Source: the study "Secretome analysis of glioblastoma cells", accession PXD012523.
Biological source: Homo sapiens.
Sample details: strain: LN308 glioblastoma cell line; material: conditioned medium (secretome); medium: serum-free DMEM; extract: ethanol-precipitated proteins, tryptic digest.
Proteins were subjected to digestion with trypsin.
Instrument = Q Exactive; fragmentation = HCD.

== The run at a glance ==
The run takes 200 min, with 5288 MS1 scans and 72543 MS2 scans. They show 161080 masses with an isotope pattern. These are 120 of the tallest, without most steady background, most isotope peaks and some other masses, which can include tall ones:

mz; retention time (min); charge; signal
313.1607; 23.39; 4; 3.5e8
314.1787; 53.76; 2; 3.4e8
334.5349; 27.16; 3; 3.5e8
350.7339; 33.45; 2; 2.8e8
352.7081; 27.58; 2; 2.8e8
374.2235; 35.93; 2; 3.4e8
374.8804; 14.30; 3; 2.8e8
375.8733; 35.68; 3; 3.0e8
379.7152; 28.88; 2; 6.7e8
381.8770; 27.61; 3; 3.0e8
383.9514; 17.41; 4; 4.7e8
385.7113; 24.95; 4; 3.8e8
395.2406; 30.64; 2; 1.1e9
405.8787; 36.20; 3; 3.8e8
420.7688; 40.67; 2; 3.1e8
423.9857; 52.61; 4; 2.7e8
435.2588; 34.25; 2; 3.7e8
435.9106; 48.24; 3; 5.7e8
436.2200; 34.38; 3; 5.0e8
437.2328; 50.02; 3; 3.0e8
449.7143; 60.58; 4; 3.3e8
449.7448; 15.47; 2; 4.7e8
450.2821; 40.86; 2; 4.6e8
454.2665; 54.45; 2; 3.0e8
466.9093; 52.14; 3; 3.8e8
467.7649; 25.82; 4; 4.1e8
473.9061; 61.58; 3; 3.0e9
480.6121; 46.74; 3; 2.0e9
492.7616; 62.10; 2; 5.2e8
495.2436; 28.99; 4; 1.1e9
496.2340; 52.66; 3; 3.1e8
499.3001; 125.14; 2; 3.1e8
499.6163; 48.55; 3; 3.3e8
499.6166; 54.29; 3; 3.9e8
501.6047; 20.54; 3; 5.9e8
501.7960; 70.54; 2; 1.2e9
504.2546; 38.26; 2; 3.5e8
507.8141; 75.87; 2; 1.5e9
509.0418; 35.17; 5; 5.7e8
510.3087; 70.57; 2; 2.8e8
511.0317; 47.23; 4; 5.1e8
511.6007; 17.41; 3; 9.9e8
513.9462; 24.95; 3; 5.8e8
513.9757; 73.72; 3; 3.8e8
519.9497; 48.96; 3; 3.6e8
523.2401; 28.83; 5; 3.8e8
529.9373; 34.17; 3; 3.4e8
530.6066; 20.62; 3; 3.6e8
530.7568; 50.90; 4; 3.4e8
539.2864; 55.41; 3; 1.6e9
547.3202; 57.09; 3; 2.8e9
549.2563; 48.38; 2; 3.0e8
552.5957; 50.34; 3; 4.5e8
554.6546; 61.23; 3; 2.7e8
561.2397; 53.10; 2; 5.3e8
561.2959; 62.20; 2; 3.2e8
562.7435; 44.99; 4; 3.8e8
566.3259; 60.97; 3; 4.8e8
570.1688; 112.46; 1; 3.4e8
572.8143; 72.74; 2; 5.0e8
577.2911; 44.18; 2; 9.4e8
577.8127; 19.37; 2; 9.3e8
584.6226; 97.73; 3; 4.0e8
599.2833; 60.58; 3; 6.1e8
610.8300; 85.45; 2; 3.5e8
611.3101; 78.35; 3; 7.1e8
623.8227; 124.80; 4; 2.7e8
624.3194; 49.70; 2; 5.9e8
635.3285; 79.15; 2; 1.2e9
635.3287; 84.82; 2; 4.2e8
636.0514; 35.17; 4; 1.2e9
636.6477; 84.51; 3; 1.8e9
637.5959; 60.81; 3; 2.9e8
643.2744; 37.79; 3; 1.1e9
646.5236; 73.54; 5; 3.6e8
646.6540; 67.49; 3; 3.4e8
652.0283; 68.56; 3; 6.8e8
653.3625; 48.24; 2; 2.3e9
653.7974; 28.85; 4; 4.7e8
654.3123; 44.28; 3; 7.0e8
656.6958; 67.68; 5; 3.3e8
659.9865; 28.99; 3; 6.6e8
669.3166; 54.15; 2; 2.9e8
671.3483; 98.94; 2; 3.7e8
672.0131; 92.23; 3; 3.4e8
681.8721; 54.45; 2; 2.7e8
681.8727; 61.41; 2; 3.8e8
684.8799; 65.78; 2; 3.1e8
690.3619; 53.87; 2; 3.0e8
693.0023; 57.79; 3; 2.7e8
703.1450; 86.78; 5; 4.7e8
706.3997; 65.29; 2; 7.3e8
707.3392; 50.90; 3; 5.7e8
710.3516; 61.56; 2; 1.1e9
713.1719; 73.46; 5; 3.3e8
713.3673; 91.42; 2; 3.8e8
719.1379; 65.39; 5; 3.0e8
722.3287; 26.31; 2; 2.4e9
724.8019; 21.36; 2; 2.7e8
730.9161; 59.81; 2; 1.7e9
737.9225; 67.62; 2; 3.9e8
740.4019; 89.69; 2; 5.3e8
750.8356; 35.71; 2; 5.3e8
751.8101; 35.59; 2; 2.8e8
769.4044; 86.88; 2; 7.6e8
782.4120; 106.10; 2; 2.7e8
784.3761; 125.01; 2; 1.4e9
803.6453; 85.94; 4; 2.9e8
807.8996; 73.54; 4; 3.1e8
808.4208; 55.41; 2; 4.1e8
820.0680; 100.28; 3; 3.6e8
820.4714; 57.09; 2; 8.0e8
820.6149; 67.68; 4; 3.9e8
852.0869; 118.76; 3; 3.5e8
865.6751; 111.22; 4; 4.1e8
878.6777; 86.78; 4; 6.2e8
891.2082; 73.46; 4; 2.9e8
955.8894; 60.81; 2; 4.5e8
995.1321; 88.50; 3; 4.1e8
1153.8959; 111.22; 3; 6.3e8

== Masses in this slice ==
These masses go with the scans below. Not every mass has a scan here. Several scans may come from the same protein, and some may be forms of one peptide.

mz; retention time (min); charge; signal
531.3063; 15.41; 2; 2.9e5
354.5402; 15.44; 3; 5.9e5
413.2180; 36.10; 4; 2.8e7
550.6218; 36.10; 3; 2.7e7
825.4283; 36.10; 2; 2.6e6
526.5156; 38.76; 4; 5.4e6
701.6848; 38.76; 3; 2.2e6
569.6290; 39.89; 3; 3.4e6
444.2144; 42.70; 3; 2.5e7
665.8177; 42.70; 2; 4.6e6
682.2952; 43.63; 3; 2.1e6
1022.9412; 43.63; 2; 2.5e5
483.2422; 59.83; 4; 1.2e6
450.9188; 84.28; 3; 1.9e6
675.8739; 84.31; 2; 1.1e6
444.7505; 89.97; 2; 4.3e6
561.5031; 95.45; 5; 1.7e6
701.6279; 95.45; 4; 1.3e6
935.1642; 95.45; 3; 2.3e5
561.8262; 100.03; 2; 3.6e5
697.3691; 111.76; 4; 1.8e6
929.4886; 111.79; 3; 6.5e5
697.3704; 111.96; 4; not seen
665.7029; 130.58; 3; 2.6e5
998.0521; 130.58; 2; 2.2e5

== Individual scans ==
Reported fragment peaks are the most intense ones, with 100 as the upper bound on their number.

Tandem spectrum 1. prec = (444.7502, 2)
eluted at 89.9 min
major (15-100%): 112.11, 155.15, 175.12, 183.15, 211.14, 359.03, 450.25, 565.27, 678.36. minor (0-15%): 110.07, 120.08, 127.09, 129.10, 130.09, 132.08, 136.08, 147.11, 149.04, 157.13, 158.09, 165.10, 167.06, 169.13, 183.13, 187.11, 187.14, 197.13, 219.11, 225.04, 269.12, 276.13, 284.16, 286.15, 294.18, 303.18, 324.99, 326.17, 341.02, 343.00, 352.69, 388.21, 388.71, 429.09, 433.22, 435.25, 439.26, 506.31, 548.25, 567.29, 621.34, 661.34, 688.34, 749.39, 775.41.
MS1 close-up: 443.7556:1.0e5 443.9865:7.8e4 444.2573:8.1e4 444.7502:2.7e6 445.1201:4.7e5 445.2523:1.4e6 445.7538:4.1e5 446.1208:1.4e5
Fragment ions:
m/z 112.11: a1
m/z 120.08: imm. F
m/z 158.09: y1-NH3
m/z 175.12: y1
m/z 183.15: a2
m/z 211.14: b2
m/z 276.13: internal-FQ
m/z 286.15: y2-NH3
m/z 303.18: y2
m/z 433.22: y3-NH3
m/z 439.26: b4
m/z 450.25: y3
m/z 548.25: y4-NH3
m/z 565.27: y4
m/z 661.34: y5-NH3
m/z 678.36: y5
m/z 749.39: y6
Peptide call: (+26)-IALDFQR
Est. probability: 0.80
Protein: Galectin-3 (LGALS3, P17931), if the peptide is right

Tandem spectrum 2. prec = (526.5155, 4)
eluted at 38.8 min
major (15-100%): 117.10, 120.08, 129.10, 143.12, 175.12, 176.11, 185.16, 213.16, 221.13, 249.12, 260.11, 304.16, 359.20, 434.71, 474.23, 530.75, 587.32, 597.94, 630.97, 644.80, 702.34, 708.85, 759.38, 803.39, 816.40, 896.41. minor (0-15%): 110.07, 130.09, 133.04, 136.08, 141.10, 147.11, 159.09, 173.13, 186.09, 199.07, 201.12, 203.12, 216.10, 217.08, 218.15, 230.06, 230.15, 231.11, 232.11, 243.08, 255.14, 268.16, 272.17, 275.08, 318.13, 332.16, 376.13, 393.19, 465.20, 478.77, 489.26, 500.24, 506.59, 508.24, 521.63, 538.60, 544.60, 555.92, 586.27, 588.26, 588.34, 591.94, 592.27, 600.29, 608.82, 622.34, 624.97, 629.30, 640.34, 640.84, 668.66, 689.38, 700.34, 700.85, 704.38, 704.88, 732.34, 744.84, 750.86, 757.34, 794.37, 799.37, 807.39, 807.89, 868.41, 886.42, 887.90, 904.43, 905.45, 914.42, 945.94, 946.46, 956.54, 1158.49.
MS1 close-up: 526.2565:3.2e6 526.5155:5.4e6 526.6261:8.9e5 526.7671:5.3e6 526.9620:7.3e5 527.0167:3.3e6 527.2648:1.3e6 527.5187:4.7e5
Fragment ions:
m/z 133.04: imm. C(cam)
m/z 159.09: imm. W
m/z 175.12: y1
m/z 185.16: a2
m/z 213.16: b2
m/z 216.10: internal-NT
m/z 230.15: internal-TK
m/z 232.11: internal-VC(cam)-CO
m/z 260.11: internal-VC(cam)
m/z 275.08: internal-C(cam)N
m/z 304.16: y2
m/z 376.13: internal-C(cam)NT
m/z 506.59: y12 3+
m/z 530.75: y8 2+
m/z 544.60: y13 3+
m/z 588.26: y9 2+
m/z 597.94: y14 3+
m/z 629.30: y5-NH3
m/z 630.97: y15 3+
m/z 644.80: y10 2+
m/z 668.66: y16 3+
m/z 700.34: y11-NH3 2+
m/z 708.85: y11 2+
m/z 750.86: y12-NH3 2+
m/z 759.38: y12 2+
m/z 807.39: y13-H2O 2+
m/z 807.89: y13-NH3 2+
m/z 816.40: y13 2+
m/z 887.90: y14-NH3 2+
m/z 896.41: y14 2+
m/z 945.94: y15 2+
m/z 946.46: y7
m/z 1158.49: y9-NH3
Peptide call: VIVC(cam)NTKLDNNWGREER
Est. probability: 0.99
Protein: Galectin-3 (LGALS3, P17931)
Another precursor seems to contribute: FTTDLDSPR (2+), giving b2 249.12, y2 272.17, y3 359.20, y4 474.23, y5 587.32, y6 702.34, y7 803.39, y8 904.43

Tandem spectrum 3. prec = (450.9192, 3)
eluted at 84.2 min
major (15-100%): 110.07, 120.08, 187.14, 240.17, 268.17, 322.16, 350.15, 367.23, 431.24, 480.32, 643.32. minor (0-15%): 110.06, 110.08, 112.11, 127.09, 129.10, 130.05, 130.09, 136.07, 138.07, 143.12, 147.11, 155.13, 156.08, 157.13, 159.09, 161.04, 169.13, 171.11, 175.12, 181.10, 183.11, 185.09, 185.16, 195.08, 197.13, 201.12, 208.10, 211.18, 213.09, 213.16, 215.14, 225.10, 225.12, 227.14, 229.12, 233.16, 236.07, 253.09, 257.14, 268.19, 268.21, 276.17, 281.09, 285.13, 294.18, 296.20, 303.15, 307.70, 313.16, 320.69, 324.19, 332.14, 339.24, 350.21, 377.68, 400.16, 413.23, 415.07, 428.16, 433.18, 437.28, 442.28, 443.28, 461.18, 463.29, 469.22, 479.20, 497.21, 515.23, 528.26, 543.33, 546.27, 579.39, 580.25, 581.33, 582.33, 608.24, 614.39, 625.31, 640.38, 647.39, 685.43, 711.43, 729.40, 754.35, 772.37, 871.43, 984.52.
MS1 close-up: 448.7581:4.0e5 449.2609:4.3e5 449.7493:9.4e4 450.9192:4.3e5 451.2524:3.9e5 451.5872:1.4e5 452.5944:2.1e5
Fragment ions:
m/z 110.07: imm. H
m/z 112.11: a1
m/z 120.08: imm. F
m/z 129.10: y1-H2O
m/z 130.09: y1-NH3
m/z 147.11: y1
m/z 185.09: internal-PD-CO
m/z 185.16: internal-VL-CO
m/z 201.12: internal-VE-CO
m/z 213.09: internal-PD
m/z 213.16: internal-VL
m/z 225.10: internal-DH-CO
m/z 229.12: internal-VE
m/z 240.17: a2
m/z 253.09: internal-DH
m/z 257.14: internal-HF-CO
m/z 268.17: b2
m/z 276.17: y2-H2O
m/z 285.13: internal-HF
m/z 294.18: y2
m/z 313.16: y5-H2O 2+
m/z 322.16: y5 2+
m/z 339.24: a3
m/z 350.15: internal-PDH
m/z 350.21: b3-NH3
m/z 367.23: b3
m/z 377.68: y6-H2O 2+
m/z 400.16: internal-DHF
m/z 413.23: y3-H2O
m/z 431.24: y3
m/z 463.29: b4-NH3
m/z 480.32: b4
m/z 497.21: internal-PDHF
m/z 528.26: y4-H2O
m/z 546.27: y4
m/z 579.39: b5
m/z 625.31: y5-H2O
m/z 643.32: y5
m/z 754.35: y6-H2O
m/z 772.37: y6
m/z 871.43: y7
m/z 984.52: y8
Peptide call: (+26)-IQVLVEPDHFK
Est. probability: 0.90
Protein: Galectin-3 (LGALS3, P17931)

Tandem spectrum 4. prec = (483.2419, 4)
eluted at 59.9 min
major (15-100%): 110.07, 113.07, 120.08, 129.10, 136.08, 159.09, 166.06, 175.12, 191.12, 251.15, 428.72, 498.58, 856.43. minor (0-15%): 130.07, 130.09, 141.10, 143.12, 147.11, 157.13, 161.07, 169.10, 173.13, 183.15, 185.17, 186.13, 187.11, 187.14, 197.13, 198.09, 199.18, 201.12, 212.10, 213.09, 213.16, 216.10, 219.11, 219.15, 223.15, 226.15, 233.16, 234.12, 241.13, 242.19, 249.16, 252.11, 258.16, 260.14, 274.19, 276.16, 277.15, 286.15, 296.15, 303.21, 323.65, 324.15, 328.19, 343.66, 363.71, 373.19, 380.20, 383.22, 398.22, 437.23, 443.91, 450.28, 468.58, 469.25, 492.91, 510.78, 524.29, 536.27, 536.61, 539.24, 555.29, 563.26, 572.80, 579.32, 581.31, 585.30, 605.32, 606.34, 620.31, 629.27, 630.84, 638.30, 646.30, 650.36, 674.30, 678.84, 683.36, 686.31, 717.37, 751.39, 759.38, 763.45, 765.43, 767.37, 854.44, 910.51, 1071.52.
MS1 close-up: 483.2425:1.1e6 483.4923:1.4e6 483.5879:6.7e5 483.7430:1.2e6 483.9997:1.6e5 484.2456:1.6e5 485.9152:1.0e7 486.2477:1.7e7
Fragment ions: nothing assigned
Peptide call: unidentified

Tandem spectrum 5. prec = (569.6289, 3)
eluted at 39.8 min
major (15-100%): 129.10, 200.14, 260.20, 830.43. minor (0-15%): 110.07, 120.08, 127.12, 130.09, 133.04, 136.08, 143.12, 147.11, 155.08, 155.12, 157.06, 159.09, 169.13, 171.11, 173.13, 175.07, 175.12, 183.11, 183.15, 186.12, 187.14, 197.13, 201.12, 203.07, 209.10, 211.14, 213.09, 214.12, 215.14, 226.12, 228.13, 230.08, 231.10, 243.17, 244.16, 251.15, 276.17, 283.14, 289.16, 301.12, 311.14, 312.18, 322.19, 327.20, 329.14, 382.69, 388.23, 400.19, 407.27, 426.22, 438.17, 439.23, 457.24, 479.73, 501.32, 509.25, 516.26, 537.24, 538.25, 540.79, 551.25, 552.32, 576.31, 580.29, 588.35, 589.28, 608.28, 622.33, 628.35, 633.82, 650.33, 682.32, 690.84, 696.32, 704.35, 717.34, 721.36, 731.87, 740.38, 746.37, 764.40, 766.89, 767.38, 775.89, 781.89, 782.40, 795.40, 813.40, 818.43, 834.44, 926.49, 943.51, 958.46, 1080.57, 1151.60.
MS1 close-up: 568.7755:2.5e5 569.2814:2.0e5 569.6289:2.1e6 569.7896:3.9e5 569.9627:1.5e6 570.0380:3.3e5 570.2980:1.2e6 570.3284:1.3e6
Fragment ions:
m/z 110.07: imm. H
m/z 129.10: a1
m/z 136.08: imm. Y
m/z 143.12: internal-AV-CO
m/z 171.11: internal-AV
m/z 175.12: y1
m/z 186.12: internal-VN-CO
m/z 200.14: a2
m/z 209.10: internal-AH
m/z 214.12: internal-VN
m/z 228.13: b2
m/z 230.08: internal-ND
m/z 251.15: internal-HL
m/z 301.12: internal-NDA
m/z 312.18: y2
m/z 322.19: internal-AHL
m/z 327.20: b3
m/z 329.14: internal-VND
m/z 382.69: b7 2+
m/z 426.22: y3
m/z 438.17: internal-NDAH
m/z 439.23: b8 2+
m/z 540.79: y8 2+
m/z 576.31: y9 2+
m/z 633.82: y10 2+
m/z 682.32: y11-NH3 2+
m/z 690.84: y11 2+
m/z 717.34: y5
m/z 731.87: y12-NH3 2+
m/z 740.38: y12 2+
m/z 766.89: b13 2+
m/z 767.38: y13-NH3 2+
m/z 775.89: y13 2+
m/z 813.40: y6-NH3
m/z 830.43: y6
m/z 926.49: y7-NH3
m/z 943.51: y7
m/z 1080.57: y8
m/z 1151.60: y9
Peptide call: (cam)-VAVNDAHLLQYNHR
Est. probability: 0.85
Protein: Galectin-3 (LGALS3, P17931)

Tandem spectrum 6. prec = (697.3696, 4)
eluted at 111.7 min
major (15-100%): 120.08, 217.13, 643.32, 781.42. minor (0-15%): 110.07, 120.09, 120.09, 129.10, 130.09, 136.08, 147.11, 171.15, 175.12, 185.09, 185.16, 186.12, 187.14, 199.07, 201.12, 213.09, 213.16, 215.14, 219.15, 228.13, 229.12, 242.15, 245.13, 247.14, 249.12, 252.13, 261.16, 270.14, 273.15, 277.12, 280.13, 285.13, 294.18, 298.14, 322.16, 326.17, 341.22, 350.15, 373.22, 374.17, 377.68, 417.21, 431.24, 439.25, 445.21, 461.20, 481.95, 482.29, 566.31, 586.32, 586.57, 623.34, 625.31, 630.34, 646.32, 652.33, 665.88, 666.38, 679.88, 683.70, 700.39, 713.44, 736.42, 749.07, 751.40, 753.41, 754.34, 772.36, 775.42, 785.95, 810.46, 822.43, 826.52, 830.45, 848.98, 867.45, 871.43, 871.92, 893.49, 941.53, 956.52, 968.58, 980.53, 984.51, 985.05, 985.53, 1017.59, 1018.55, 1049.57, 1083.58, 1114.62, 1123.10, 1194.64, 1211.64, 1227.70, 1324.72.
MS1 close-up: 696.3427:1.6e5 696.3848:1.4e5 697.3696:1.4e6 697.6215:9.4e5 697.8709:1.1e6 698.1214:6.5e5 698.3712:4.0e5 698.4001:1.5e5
Against scan 3, the neutral mass is about 1435.71 Da heavier. The peaks in common include scan 3's y1, y2, y3, y5, y5 2+, y6, y7 and y8.
Fragment ions:
m/z 110.07: imm. H
m/z 120.08: imm. F
m/z 129.10: y1-H2O
m/z 130.09: y1-NH3
m/z 147.11: y1
m/z 185.09: internal-PD-CO
m/z 185.16: internal-VL-CO
m/z 186.12: internal-GK
m/z 199.07: b2
m/z 201.12: internal-VE-CO
m/z 213.09: internal-PD
m/z 213.16: internal-VL
m/z 217.13: internal-FP-CO
m/z 219.15: internal-VF-CO
m/z 228.13: internal-QV
m/z 229.12: internal-VE
m/z 242.15: internal-IQ
m/z 245.13: internal-FP
m/z 247.14: internal-VF
m/z 249.12: internal-FE-CO
m/z 270.14: a3
m/z 273.15: internal-SGK
m/z 277.12: internal-FE
m/z 280.13: b3-H2O
m/z 285.13: internal-HF
m/z 294.18: y2
m/z 298.14: b3
m/z 322.16: y5 2+
m/z 326.17: internal-VEP
m/z 341.22: internal-IQV
m/z 350.15: internal-PDH
m/z 373.22: internal-KPF
m/z 374.17: internal-PFE
m/z 377.68: y6-H2O 2+
m/z 417.21: a4
m/z 431.24: y3
m/z 439.25: internal-LVEP
m/z 445.21: b4
m/z 461.20: internal-PFES
m/z 566.31: y14 3+
m/z 625.31: y5-H2O
m/z 643.32: y5
m/z 646.32: internal-PFESGK
m/z 713.44: internal-PFKIQV
m/z 749.07: y19 3+
m/z 754.34: y6-H2O
m/z 772.36: y6
m/z 781.42: y20 3+
m/z 830.45: y21 3+
m/z 848.98: y14 2+
m/z 871.43: y7
m/z 941.53: y16 2+
m/z 984.51: y8
m/z 985.05: y17 2+
m/z 1049.57: y18 2+
m/z 1083.58: y9
m/z 1123.10: y19 2+
m/z 1211.64: y10
m/z 1324.72: y11
Peptide call: (pyro)-QSVFPFESGKPFKIQVLVEPDHFK
Est. probability: 0.99
Protein: Galectin-3 (LGALS3, P17931)

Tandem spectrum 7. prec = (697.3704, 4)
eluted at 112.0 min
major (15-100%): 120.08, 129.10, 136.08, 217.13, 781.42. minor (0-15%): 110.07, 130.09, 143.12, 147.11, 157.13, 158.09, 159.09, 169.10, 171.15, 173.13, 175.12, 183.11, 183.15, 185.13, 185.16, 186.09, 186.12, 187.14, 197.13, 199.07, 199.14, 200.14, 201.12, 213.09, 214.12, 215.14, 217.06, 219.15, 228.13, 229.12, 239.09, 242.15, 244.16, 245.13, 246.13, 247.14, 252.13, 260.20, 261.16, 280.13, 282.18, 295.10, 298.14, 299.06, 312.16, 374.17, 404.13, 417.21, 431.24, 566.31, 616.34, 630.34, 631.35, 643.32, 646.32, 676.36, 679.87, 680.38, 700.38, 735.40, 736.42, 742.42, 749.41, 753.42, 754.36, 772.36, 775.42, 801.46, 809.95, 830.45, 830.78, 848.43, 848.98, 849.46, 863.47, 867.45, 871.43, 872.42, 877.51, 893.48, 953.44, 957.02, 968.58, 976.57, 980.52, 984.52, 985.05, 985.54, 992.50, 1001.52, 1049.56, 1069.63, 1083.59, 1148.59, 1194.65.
The same precursor as scan 6 and at about the same time. Shared peaks include scan 6's y8, y9, y14 2+, y14 3+, y17 2+, y18 2+, y20 3+ and y21 3+.
Fragment ions:
m/z 110.07: imm. H
m/z 120.08: imm. F
m/z 129.10: y1-H2O
m/z 130.09: y1-NH3
m/z 147.11: y1
m/z 199.07: b2
m/z 280.13: b3-H2O
m/z 298.14: b3
m/z 374.17: internal-PFE
m/z 431.24: y3
m/z 566.31: y14 3+
m/z 643.32: y5
m/z 646.32: internal-PFESGK
m/z 754.36: y6-H2O
m/z 772.36: y6
m/z 781.42: y20 3+
m/z 830.45: y21 3+
m/z 830.78: y21 3+ isotope
m/z 848.98: y14 2+
m/z 863.47: y22 3+
m/z 871.43: y7
m/z 984.52: y8
m/z 985.05: y17 2+
m/z 1049.56: y18 2+
m/z 1083.59: y9
Peptide call: (pyro)-QSVFPFESGKPFKIQVLVEPDHFK
Est. probability: 0.99
Protein: Galectin-3 (LGALS3, P17931)

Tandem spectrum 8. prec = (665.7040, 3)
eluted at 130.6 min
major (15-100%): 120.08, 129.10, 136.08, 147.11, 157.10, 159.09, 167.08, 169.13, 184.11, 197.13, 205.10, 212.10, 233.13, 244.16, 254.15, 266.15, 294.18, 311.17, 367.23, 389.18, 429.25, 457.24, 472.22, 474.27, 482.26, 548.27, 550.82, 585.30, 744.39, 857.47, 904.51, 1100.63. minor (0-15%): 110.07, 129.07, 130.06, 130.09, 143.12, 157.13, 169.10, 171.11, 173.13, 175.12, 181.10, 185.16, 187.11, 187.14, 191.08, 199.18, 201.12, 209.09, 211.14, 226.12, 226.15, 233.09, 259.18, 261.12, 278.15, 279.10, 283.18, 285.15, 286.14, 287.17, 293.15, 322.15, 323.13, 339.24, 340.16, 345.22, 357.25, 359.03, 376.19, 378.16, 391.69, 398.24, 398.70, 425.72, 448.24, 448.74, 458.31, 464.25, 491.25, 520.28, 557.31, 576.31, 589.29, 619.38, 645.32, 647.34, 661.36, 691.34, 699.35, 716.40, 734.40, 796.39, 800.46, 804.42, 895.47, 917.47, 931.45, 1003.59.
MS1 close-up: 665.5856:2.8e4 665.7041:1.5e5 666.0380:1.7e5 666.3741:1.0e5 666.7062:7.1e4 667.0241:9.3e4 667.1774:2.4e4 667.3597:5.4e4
Fragment ions:
m/z 129.10: y1-H2O
m/z 130.09: y1-NH3
m/z 136.08: imm. Y
m/z 147.11: y1
m/z 169.13: a2
m/z 197.13: b2
m/z 226.15: y2-H2O
m/z 244.16: y2
m/z 254.15: internal-PVG
m/z 286.14: internal-GID
m/z 294.18: b3
m/z 311.17: internal-PNV
m/z 339.24: y3-H2O
m/z 340.16: internal-QPN
m/z 357.25: y3
m/z 367.23: internal-PVGI
m/z 378.16: internal-DYV
m/z 389.18: internal-PYQ
m/z 429.25: a4
m/z 457.24: b4
m/z 482.26: internal-PVGID
m/z 491.25: internal-IDYV
m/z 550.82: y10 2+
m/z 557.31: a5
m/z 585.30: b5
m/z 619.38: y5
m/z 645.32: internal-PVGIDY
m/z 699.35: internal-PYQPNV
m/z 716.40: y6-H2O
m/z 734.40: y6
m/z 796.39: b7
m/z 895.47: b8
m/z 904.51: y8
m/z 1003.59: y9
m/z 1100.63: y10
Peptide call: (+26)-IGPYQPNVPVGIDYVIPK
Est. probability: 0.90
Protein: Matrin-3 (MATR3, P43243)

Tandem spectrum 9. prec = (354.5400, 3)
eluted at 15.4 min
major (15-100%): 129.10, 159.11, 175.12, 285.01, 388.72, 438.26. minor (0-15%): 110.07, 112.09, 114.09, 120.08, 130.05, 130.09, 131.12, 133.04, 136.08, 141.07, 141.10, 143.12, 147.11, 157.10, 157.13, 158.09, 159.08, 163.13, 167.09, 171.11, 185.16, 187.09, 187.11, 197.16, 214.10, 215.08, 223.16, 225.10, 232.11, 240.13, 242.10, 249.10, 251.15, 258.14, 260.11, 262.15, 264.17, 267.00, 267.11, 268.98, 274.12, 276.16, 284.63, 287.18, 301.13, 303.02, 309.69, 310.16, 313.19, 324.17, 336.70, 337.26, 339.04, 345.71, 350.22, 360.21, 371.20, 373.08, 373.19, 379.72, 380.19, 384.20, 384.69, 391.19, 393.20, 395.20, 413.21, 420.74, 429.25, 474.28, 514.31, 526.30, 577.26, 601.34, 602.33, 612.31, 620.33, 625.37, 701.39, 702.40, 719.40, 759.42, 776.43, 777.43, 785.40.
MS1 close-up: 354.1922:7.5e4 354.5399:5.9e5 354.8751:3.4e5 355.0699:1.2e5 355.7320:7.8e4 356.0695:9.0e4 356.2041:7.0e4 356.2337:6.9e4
Fragment ions:
m/z 112.09: imm. R-NH3
m/z 158.09: y1-NH3
m/z 159.11: a2
m/z 175.12: y1
m/z 187.11: b2
m/z 240.13: internal-VGT-H2O
m/z 258.14: internal-VGT
m/z 309.69: y5 2+
m/z 360.21: y6 2+
m/z 379.72: y7-H2O 2+
m/z 388.72: y7 2+
m/z 429.25: y8-H2O 2+
m/z 438.26: y8 2+
m/z 514.31: y4-NH3
m/z 601.34: y5-NH3
m/z 702.40: y6-NH3
m/z 759.42: y7-NH3
m/z 776.43: y7
Peptide call: SVVGTSSLRR
Est. probability: 0.99
Protein: Porphobilinogen deaminase (HMBS, P08397)

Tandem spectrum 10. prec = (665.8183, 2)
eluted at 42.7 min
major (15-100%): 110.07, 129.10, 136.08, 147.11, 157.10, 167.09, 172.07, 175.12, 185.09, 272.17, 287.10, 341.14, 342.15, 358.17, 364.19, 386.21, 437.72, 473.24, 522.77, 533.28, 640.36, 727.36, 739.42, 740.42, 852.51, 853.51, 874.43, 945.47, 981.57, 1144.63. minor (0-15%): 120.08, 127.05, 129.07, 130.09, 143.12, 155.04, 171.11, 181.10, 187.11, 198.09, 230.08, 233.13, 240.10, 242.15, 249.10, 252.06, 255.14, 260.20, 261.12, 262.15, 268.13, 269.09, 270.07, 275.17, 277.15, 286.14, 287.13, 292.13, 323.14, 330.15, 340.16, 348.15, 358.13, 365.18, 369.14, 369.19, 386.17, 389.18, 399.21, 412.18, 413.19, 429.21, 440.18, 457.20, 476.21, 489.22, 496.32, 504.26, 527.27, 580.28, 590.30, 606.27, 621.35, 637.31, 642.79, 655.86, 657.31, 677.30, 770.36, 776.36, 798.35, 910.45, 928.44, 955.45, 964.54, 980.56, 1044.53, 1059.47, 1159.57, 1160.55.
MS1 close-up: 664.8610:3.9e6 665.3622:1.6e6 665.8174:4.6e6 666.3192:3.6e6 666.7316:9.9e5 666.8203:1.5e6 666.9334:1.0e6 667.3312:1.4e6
Fragment ions:
m/z 110.07: imm. H
m/z 120.08: imm. F
m/z 143.12: internal-VA-CO
m/z 155.04: b2-NH3
m/z 171.11: internal-VA
m/z 172.07: b2
m/z 175.12: y1
m/z 230.08: internal-ND
m/z 255.14: y2-NH3
m/z 269.09: b3-H2O
m/z 270.07: b3-NH3
m/z 272.17: y2
m/z 286.14: internal-DVA
m/z 287.10: b3
m/z 342.15: internal-FH(cam)
m/z 358.17: a4
m/z 364.19: y5 2+
m/z 369.14: b4-NH3
m/z 369.19: y3-NH3
m/z 386.17: b4
m/z 386.21: y3
m/z 413.19: internal-AFH(cam)
m/z 429.21: y6-NH3 2+
m/z 437.72: y6 2+
m/z 440.18: b5-NH3
m/z 457.20: b5
m/z 473.24: y7 2+
m/z 489.22: internal-FH(cam)F
m/z 522.77: y8 2+
m/z 533.28: y4
m/z 580.28: y9 2+
m/z 637.31: y10 2+
m/z 657.31: precursor-NH3 2+
m/z 727.36: y5
m/z 770.36: a7
m/z 798.35: b7
m/z 874.43: y6
m/z 928.44: y7-NH3
m/z 945.47: y7
m/z 1044.53: y8
m/z 1059.47: b9
m/z 1159.57: y9
Peptide call: GNDVAFH(cam)FNPR
Est. probability: 0.90
Protein: Galectin-3 (LGALS3, P17931)

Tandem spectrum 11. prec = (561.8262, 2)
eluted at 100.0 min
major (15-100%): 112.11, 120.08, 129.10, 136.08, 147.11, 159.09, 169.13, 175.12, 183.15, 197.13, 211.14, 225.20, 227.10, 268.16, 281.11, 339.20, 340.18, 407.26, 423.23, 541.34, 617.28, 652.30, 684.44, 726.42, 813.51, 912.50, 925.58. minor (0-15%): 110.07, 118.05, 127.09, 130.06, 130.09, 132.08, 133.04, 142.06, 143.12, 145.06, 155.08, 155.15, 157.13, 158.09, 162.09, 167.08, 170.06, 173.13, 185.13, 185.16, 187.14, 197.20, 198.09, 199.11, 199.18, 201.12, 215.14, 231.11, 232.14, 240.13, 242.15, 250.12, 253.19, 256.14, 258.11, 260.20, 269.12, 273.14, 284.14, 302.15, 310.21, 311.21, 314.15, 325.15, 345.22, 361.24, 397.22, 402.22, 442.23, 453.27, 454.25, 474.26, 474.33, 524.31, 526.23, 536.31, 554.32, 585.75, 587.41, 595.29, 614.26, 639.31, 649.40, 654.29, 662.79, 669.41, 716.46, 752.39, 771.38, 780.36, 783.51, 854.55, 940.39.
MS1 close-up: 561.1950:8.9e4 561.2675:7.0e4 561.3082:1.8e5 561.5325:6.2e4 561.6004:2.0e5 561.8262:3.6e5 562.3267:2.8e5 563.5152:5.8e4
Fragment ions:
m/z 112.11: a1
m/z 158.09: y1-NH3
m/z 159.09: imm. W
m/z 175.12: y1
m/z 183.15: a2
m/z 211.14: b2
m/z 345.22: y3
m/z 397.22: b3
m/z 454.25: b4
m/z 524.31: y5-NH3
m/z 541.34: y5
m/z 669.41: y6
m/z 726.42: y7
m/z 912.50: y8
Peptide call: (+26)-LAWGQPVGLR
Est. probability: 0.85
Protein: Glutamine--tRNA ligase (QARS1, P47897)

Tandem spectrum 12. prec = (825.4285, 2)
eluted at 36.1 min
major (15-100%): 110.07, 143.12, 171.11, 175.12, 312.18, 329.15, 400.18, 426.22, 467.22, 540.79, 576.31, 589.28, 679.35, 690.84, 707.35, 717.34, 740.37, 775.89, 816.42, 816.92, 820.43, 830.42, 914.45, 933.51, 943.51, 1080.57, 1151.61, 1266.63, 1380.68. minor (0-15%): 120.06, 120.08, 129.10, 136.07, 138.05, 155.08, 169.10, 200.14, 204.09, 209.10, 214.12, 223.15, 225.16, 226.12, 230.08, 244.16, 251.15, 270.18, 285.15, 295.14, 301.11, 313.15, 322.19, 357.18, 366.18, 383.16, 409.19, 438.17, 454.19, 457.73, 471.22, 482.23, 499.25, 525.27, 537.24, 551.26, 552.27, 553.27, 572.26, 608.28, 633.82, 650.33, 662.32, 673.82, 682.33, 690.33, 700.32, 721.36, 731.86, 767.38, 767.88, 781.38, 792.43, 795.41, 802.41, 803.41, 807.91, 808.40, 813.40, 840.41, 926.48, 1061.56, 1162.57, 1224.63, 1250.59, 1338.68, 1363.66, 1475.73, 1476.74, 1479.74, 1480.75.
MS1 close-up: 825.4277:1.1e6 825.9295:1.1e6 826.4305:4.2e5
Against scan 5, this peptide measures about 57.02 Da lighter. Recurring here: that scan's y8, y8 2+, y9, y9 2+, y10 2+, y11 2+, y12 2+ and y13 2+. Moved by the same mass: that scan's b2 to 171.11, b3 to 270.18.
Fragment ions:
m/z 110.07: imm. H
m/z 136.07: imm. Y
m/z 143.12: a2
m/z 171.11: b2
m/z 175.12: y1
m/z 209.10: internal-AH
m/z 214.12: internal-VN
m/z 223.15: internal-HL-CO
m/z 230.08: internal-ND
m/z 251.15: internal-HL
m/z 270.18: b3
m/z 285.15: internal-AVN
m/z 301.11: internal-NDA
m/z 312.18: y2
m/z 322.19: internal-AHL
m/z 329.15: internal-VND
m/z 400.18: internal-AVND
m/z 409.19: y3-NH3
m/z 426.22: y3
m/z 438.17: internal-NDAH
m/z 482.23: b5-NH3
m/z 499.25: b5
m/z 540.79: y8 2+
m/z 552.27: b6-H2O
m/z 553.27: b6-NH3
m/z 572.26: y4-NH3
m/z 576.31: y9 2+
m/z 589.28: y4
m/z 633.82: y10 2+
m/z 679.35: a7
m/z 682.33: y11-NH3 2+
m/z 690.33: b7-NH3
m/z 690.84: y11 2+
m/z 700.32: y5-NH3
m/z 707.35: b7
m/z 717.34: y5
m/z 731.86: y12-NH3 2+
m/z 740.37: y12 2+
m/z 767.38: y13-NH3 2+
m/z 767.88: y13-NH3 2+ isotope
m/z 775.89: y13 2+
m/z 792.43: a8
m/z 802.41: b8-H2O
m/z 803.41: b8-NH3
m/z 813.40: y6-NH3
m/z 816.42: precursor-H2O 2+
m/z 816.92: precursor-NH3 2+
m/z 820.43: b8
m/z 830.42: y6
m/z 926.48: y7-NH3
m/z 933.51: b9
m/z 943.51: y7
m/z 1080.57: y8
m/z 1151.61: y9
m/z 1224.63: b11
m/z 1266.63: y10
m/z 1338.68: b12
m/z 1363.66: y11-NH3
m/z 1380.68: y11
m/z 1475.73: b13
m/z 1476.74: b13 isotope
m/z 1479.74: y12
m/z 1480.75: y12 isotope
Peptide call: VAVNDAHLLQYNHR
Est. probability: 0.99
Protein: Galectin-3 (LGALS3, P17931)

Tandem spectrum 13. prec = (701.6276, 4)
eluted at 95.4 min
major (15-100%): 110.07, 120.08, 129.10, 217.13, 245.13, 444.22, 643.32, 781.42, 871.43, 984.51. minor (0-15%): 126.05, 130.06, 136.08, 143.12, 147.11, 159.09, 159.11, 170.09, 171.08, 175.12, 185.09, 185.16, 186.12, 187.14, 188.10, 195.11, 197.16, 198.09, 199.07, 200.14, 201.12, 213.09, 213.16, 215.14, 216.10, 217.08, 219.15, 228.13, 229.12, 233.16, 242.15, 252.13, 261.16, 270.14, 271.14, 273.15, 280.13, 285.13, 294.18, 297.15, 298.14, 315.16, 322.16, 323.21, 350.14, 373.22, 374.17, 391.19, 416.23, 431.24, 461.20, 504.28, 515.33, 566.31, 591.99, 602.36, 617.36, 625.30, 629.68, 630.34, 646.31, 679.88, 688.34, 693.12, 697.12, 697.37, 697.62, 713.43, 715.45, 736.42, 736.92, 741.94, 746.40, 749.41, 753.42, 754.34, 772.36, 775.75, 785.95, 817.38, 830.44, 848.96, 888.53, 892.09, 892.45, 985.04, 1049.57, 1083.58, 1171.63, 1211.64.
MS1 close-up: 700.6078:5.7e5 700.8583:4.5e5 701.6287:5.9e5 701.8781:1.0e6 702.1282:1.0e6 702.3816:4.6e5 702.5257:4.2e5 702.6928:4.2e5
Compared with scan 7, this peptide measures about 17.03 Da heavier. Recurring here: scan 7's y8, y9, y14 2+, y14 3+, y17 2+, y18 2+, y20 3+ and y21 3+. Shifted by that mass: scan 7's b2 to 216.10, b3 to 315.16.
Fragment ions:
m/z 110.07: imm. H
m/z 120.08: imm. F
m/z 129.10: y1-H2O
m/z 147.11: y1
m/z 185.09: internal-PD-CO
m/z 185.16: internal-VL-CO
m/z 186.12: internal-GK
m/z 188.10: a2
m/z 198.09: b2-H2O
m/z 199.07: b2-NH3
m/z 200.14: internal-QV-CO
m/z 201.12: internal-VE-CO
m/z 213.09: internal-PD
m/z 213.16: internal-VL
m/z 216.10: b2
m/z 217.08: internal-ES
m/z 217.13: internal-FP-CO
m/z 228.13: internal-QV
m/z 229.12: internal-VE
m/z 242.15: internal-IQ
m/z 245.13: internal-FP
m/z 273.15: internal-SGK
m/z 285.13: internal-HF
m/z 294.18: y2
m/z 297.15: b3-H2O
m/z 298.14: b3-NH3
m/z 315.16: b3
m/z 322.16: y5 2+
m/z 350.14: internal-PDH
m/z 373.22: internal-KPF
m/z 374.17: internal-PFE
m/z 431.24: y3
m/z 444.22: b4-H2O
m/z 461.20: internal-PFES
m/z 566.31: y14 3+
m/z 625.30: y5-H2O
m/z 643.32: y5
m/z 646.31: internal-PFESGK
m/z 688.34: b6-H2O
m/z 697.12: precursor-H2O 4+
m/z 697.37: precursor-NH3 4+
m/z 697.62: precursor-NH3 4+ isotope
m/z 713.43: internal-PFKIQV
m/z 754.34: y6-H2O
m/z 772.36: y6
m/z 781.42: y20 3+
m/z 817.38: b7-H2O
m/z 830.44: y21 3+
m/z 848.96: y14 2+
m/z 871.43: y7
m/z 984.51: y8
m/z 985.04: y17 2+
m/z 1049.57: y18 2+
m/z 1083.58: y9
m/z 1171.63: y20 2+
m/z 1211.64: y10
Peptide call: QSVFPFESGKPFKIQVLVEPDHFK
Est. probability: 0.99
Protein: Galectin-3 (LGALS3, P17931)

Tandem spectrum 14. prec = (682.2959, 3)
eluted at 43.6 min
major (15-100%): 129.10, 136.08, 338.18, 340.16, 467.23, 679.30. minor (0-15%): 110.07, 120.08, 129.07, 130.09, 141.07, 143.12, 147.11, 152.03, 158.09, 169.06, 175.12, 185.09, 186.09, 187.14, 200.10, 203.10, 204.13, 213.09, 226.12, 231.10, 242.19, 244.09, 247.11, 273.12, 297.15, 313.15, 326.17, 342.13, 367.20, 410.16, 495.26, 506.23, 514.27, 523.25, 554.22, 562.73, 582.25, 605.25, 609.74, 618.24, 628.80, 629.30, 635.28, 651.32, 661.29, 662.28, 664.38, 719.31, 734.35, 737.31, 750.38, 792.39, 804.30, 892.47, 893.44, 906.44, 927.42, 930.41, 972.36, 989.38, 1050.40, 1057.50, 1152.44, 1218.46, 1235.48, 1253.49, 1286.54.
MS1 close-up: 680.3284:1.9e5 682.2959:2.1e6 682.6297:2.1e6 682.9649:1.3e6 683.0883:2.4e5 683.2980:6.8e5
Fragment ions:
m/z 136.08: imm. Y
m/z 158.09: a2
m/z 169.06: b2-NH3
m/z 175.12: y1
m/z 185.09: internal-PD-CO
m/z 186.09: b2
m/z 213.09: internal-PD
m/z 244.09: internal-EN
m/z 273.12: b3
m/z 338.18: y2
m/z 340.16: y5 2+
m/z 342.13: internal-PDE
m/z 467.23: y3
m/z 582.25: y4
m/z 618.24: b11-H2O 2+
m/z 661.29: y5-H2O
m/z 662.28: y5-NH3
m/z 679.30: y5
m/z 792.39: y6
m/z 893.44: y7
m/z 930.41: y15 2+
m/z 972.36: b9-NH3
m/z 989.38: b9
m/z 1152.44: b10
m/z 1235.48: b11-H2O
m/z 1253.49: b11
m/z 1286.54: y10
Peptide call: GQSDENKDDYTIPDEYR
Est. probability: 0.99
Protein: Matrin-3 (MATR3, P43243)

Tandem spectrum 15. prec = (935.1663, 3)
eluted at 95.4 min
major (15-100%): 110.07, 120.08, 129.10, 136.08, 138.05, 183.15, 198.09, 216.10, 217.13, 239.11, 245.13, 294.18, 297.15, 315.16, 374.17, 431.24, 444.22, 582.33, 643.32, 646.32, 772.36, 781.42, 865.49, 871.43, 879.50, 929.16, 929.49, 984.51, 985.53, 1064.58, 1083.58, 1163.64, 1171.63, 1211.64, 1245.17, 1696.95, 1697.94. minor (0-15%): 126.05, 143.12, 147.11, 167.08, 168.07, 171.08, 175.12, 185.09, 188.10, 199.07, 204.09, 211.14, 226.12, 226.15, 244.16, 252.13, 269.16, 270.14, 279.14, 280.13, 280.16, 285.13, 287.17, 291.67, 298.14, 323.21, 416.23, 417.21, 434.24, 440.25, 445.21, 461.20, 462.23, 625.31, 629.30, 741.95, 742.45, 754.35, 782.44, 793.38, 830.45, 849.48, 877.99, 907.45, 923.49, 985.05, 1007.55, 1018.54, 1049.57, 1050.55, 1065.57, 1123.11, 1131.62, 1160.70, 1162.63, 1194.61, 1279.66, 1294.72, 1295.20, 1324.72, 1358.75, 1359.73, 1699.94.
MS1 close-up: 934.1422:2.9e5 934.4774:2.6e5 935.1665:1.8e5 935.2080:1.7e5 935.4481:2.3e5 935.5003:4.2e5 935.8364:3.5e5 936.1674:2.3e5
Same neutral mass as scan 13, at another charge and at about the same time. The peaks in common include that scan's y6, y7, y8, y9, y10, y17 2+, y18 2+ and y20 2+.
Fragment ions:
m/z 110.07: imm. H
m/z 120.08: imm. F
m/z 129.10: y1-H2O
m/z 147.11: y1
m/z 188.10: a2
m/z 198.09: b2-H2O
m/z 199.07: b2-NH3
m/z 216.10: b2
m/z 217.13: internal-FP-CO
m/z 226.15: internal-KP
m/z 245.13: internal-FP
m/z 285.13: internal-HF
m/z 287.17: a3
m/z 294.18: y2
m/z 297.15: b3-H2O
m/z 298.14: b3-NH3
m/z 315.16: b3
m/z 374.17: internal-PFE
m/z 431.24: y3
m/z 434.24: a4
m/z 444.22: b4-H2O
m/z 445.21: b4-NH3
m/z 461.20: internal-PFES
m/z 462.23: b4
m/z 625.31: y5-H2O
m/z 643.32: y5
m/z 646.32: internal-PFESGK
m/z 754.35: y6-H2O
m/z 772.36: y6
m/z 871.43: y7
m/z 929.16: precursor-H2O 3+
m/z 929.49: precursor-NH3 3+
m/z 984.51: y8
m/z 985.05: y17 2+
m/z 1007.55: b18-H2O 2+
m/z 1049.57: y18 2+
m/z 1065.57: y9-H2O
m/z 1083.58: y9
m/z 1123.11: y19 2+
m/z 1162.63: y20-H2O 2+
m/z 1171.63: y20 2+
m/z 1194.61: y10-NH3
m/z 1211.64: y10
m/z 1324.72: y11
m/z 1696.95: y14
m/z 1697.94: y14 isotope
Peptide call: QSVFPFESGKPFKIQVLVEPDHFK
Est. probability: 0.99
Protein: Galectin-3 (LGALS3, P17931)

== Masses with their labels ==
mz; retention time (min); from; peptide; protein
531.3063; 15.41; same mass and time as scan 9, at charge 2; SVVGTSSLRR; HMBS
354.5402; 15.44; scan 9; SVVGTSSLRR; HMBS
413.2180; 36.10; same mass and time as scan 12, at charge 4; VAVNDAHLLQYNHR; LGALS3
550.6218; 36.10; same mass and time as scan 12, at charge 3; VAVNDAHLLQYNHR; LGALS3
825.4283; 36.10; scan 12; VAVNDAHLLQYNHR; LGALS3
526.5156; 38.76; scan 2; VIVC(cam)NTKLDNNWGREER; LGALS3
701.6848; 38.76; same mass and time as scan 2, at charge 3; VIVC(cam)NTKLDNNWGREER; LGALS3
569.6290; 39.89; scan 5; (cam)-VAVNDAHLLQYNHR; LGALS3
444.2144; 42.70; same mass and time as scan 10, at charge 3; GNDVAFH(cam)FNPR; LGALS3
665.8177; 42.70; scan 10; GNDVAFH(cam)FNPR; LGALS3
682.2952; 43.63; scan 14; GQSDENKDDYTIPDEYR; MATR3
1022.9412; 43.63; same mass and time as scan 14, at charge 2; GQSDENKDDYTIPDEYR; MATR3
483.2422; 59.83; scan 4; not assigned; -
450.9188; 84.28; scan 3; (+26)-IQVLVEPDHFK; LGALS3
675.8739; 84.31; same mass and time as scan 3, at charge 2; (+26)-IQVLVEPDHFK; LGALS3
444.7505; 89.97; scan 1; (+26)-IALDFQR (uncertain); LGALS3, if the peptide is right
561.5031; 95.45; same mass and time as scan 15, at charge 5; QSVFPFESGKPFKIQVLVEPDHFK; LGALS3
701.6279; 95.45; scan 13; QSVFPFESGKPFKIQVLVEPDHFK; LGALS3
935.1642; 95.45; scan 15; QSVFPFESGKPFKIQVLVEPDHFK; LGALS3
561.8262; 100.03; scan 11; (+26)-LAWGQPVGLR; QARS1
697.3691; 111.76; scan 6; (pyro)-QSVFPFESGKPFKIQVLVEPDHFK; LGALS3
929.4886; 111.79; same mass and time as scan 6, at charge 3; (pyro)-QSVFPFESGKPFKIQVLVEPDHFK; LGALS3
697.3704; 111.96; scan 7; (pyro)-QSVFPFESGKPFKIQVLVEPDHFK; LGALS3
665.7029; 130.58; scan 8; (+26)-IGPYQPNVPVGIDYVIPK; MATR3
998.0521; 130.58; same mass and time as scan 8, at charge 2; (+26)-IGPYQPNVPVGIDYVIPK; MATR3

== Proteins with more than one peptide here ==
- Scans 2, 3, 5, 6, 7, 10, 12, 13 and 15: 5 peptides of Galectin-3 (LGALS3, P17931). These scans cover residues 152-162 and 170-224 of its 250 residues. Scan 1 may belong here too.
- Scans 8 and 14: 2 peptides of Matrin-3 (MATR3, P43243). These scans cover residues 764-798 of its 847 residues.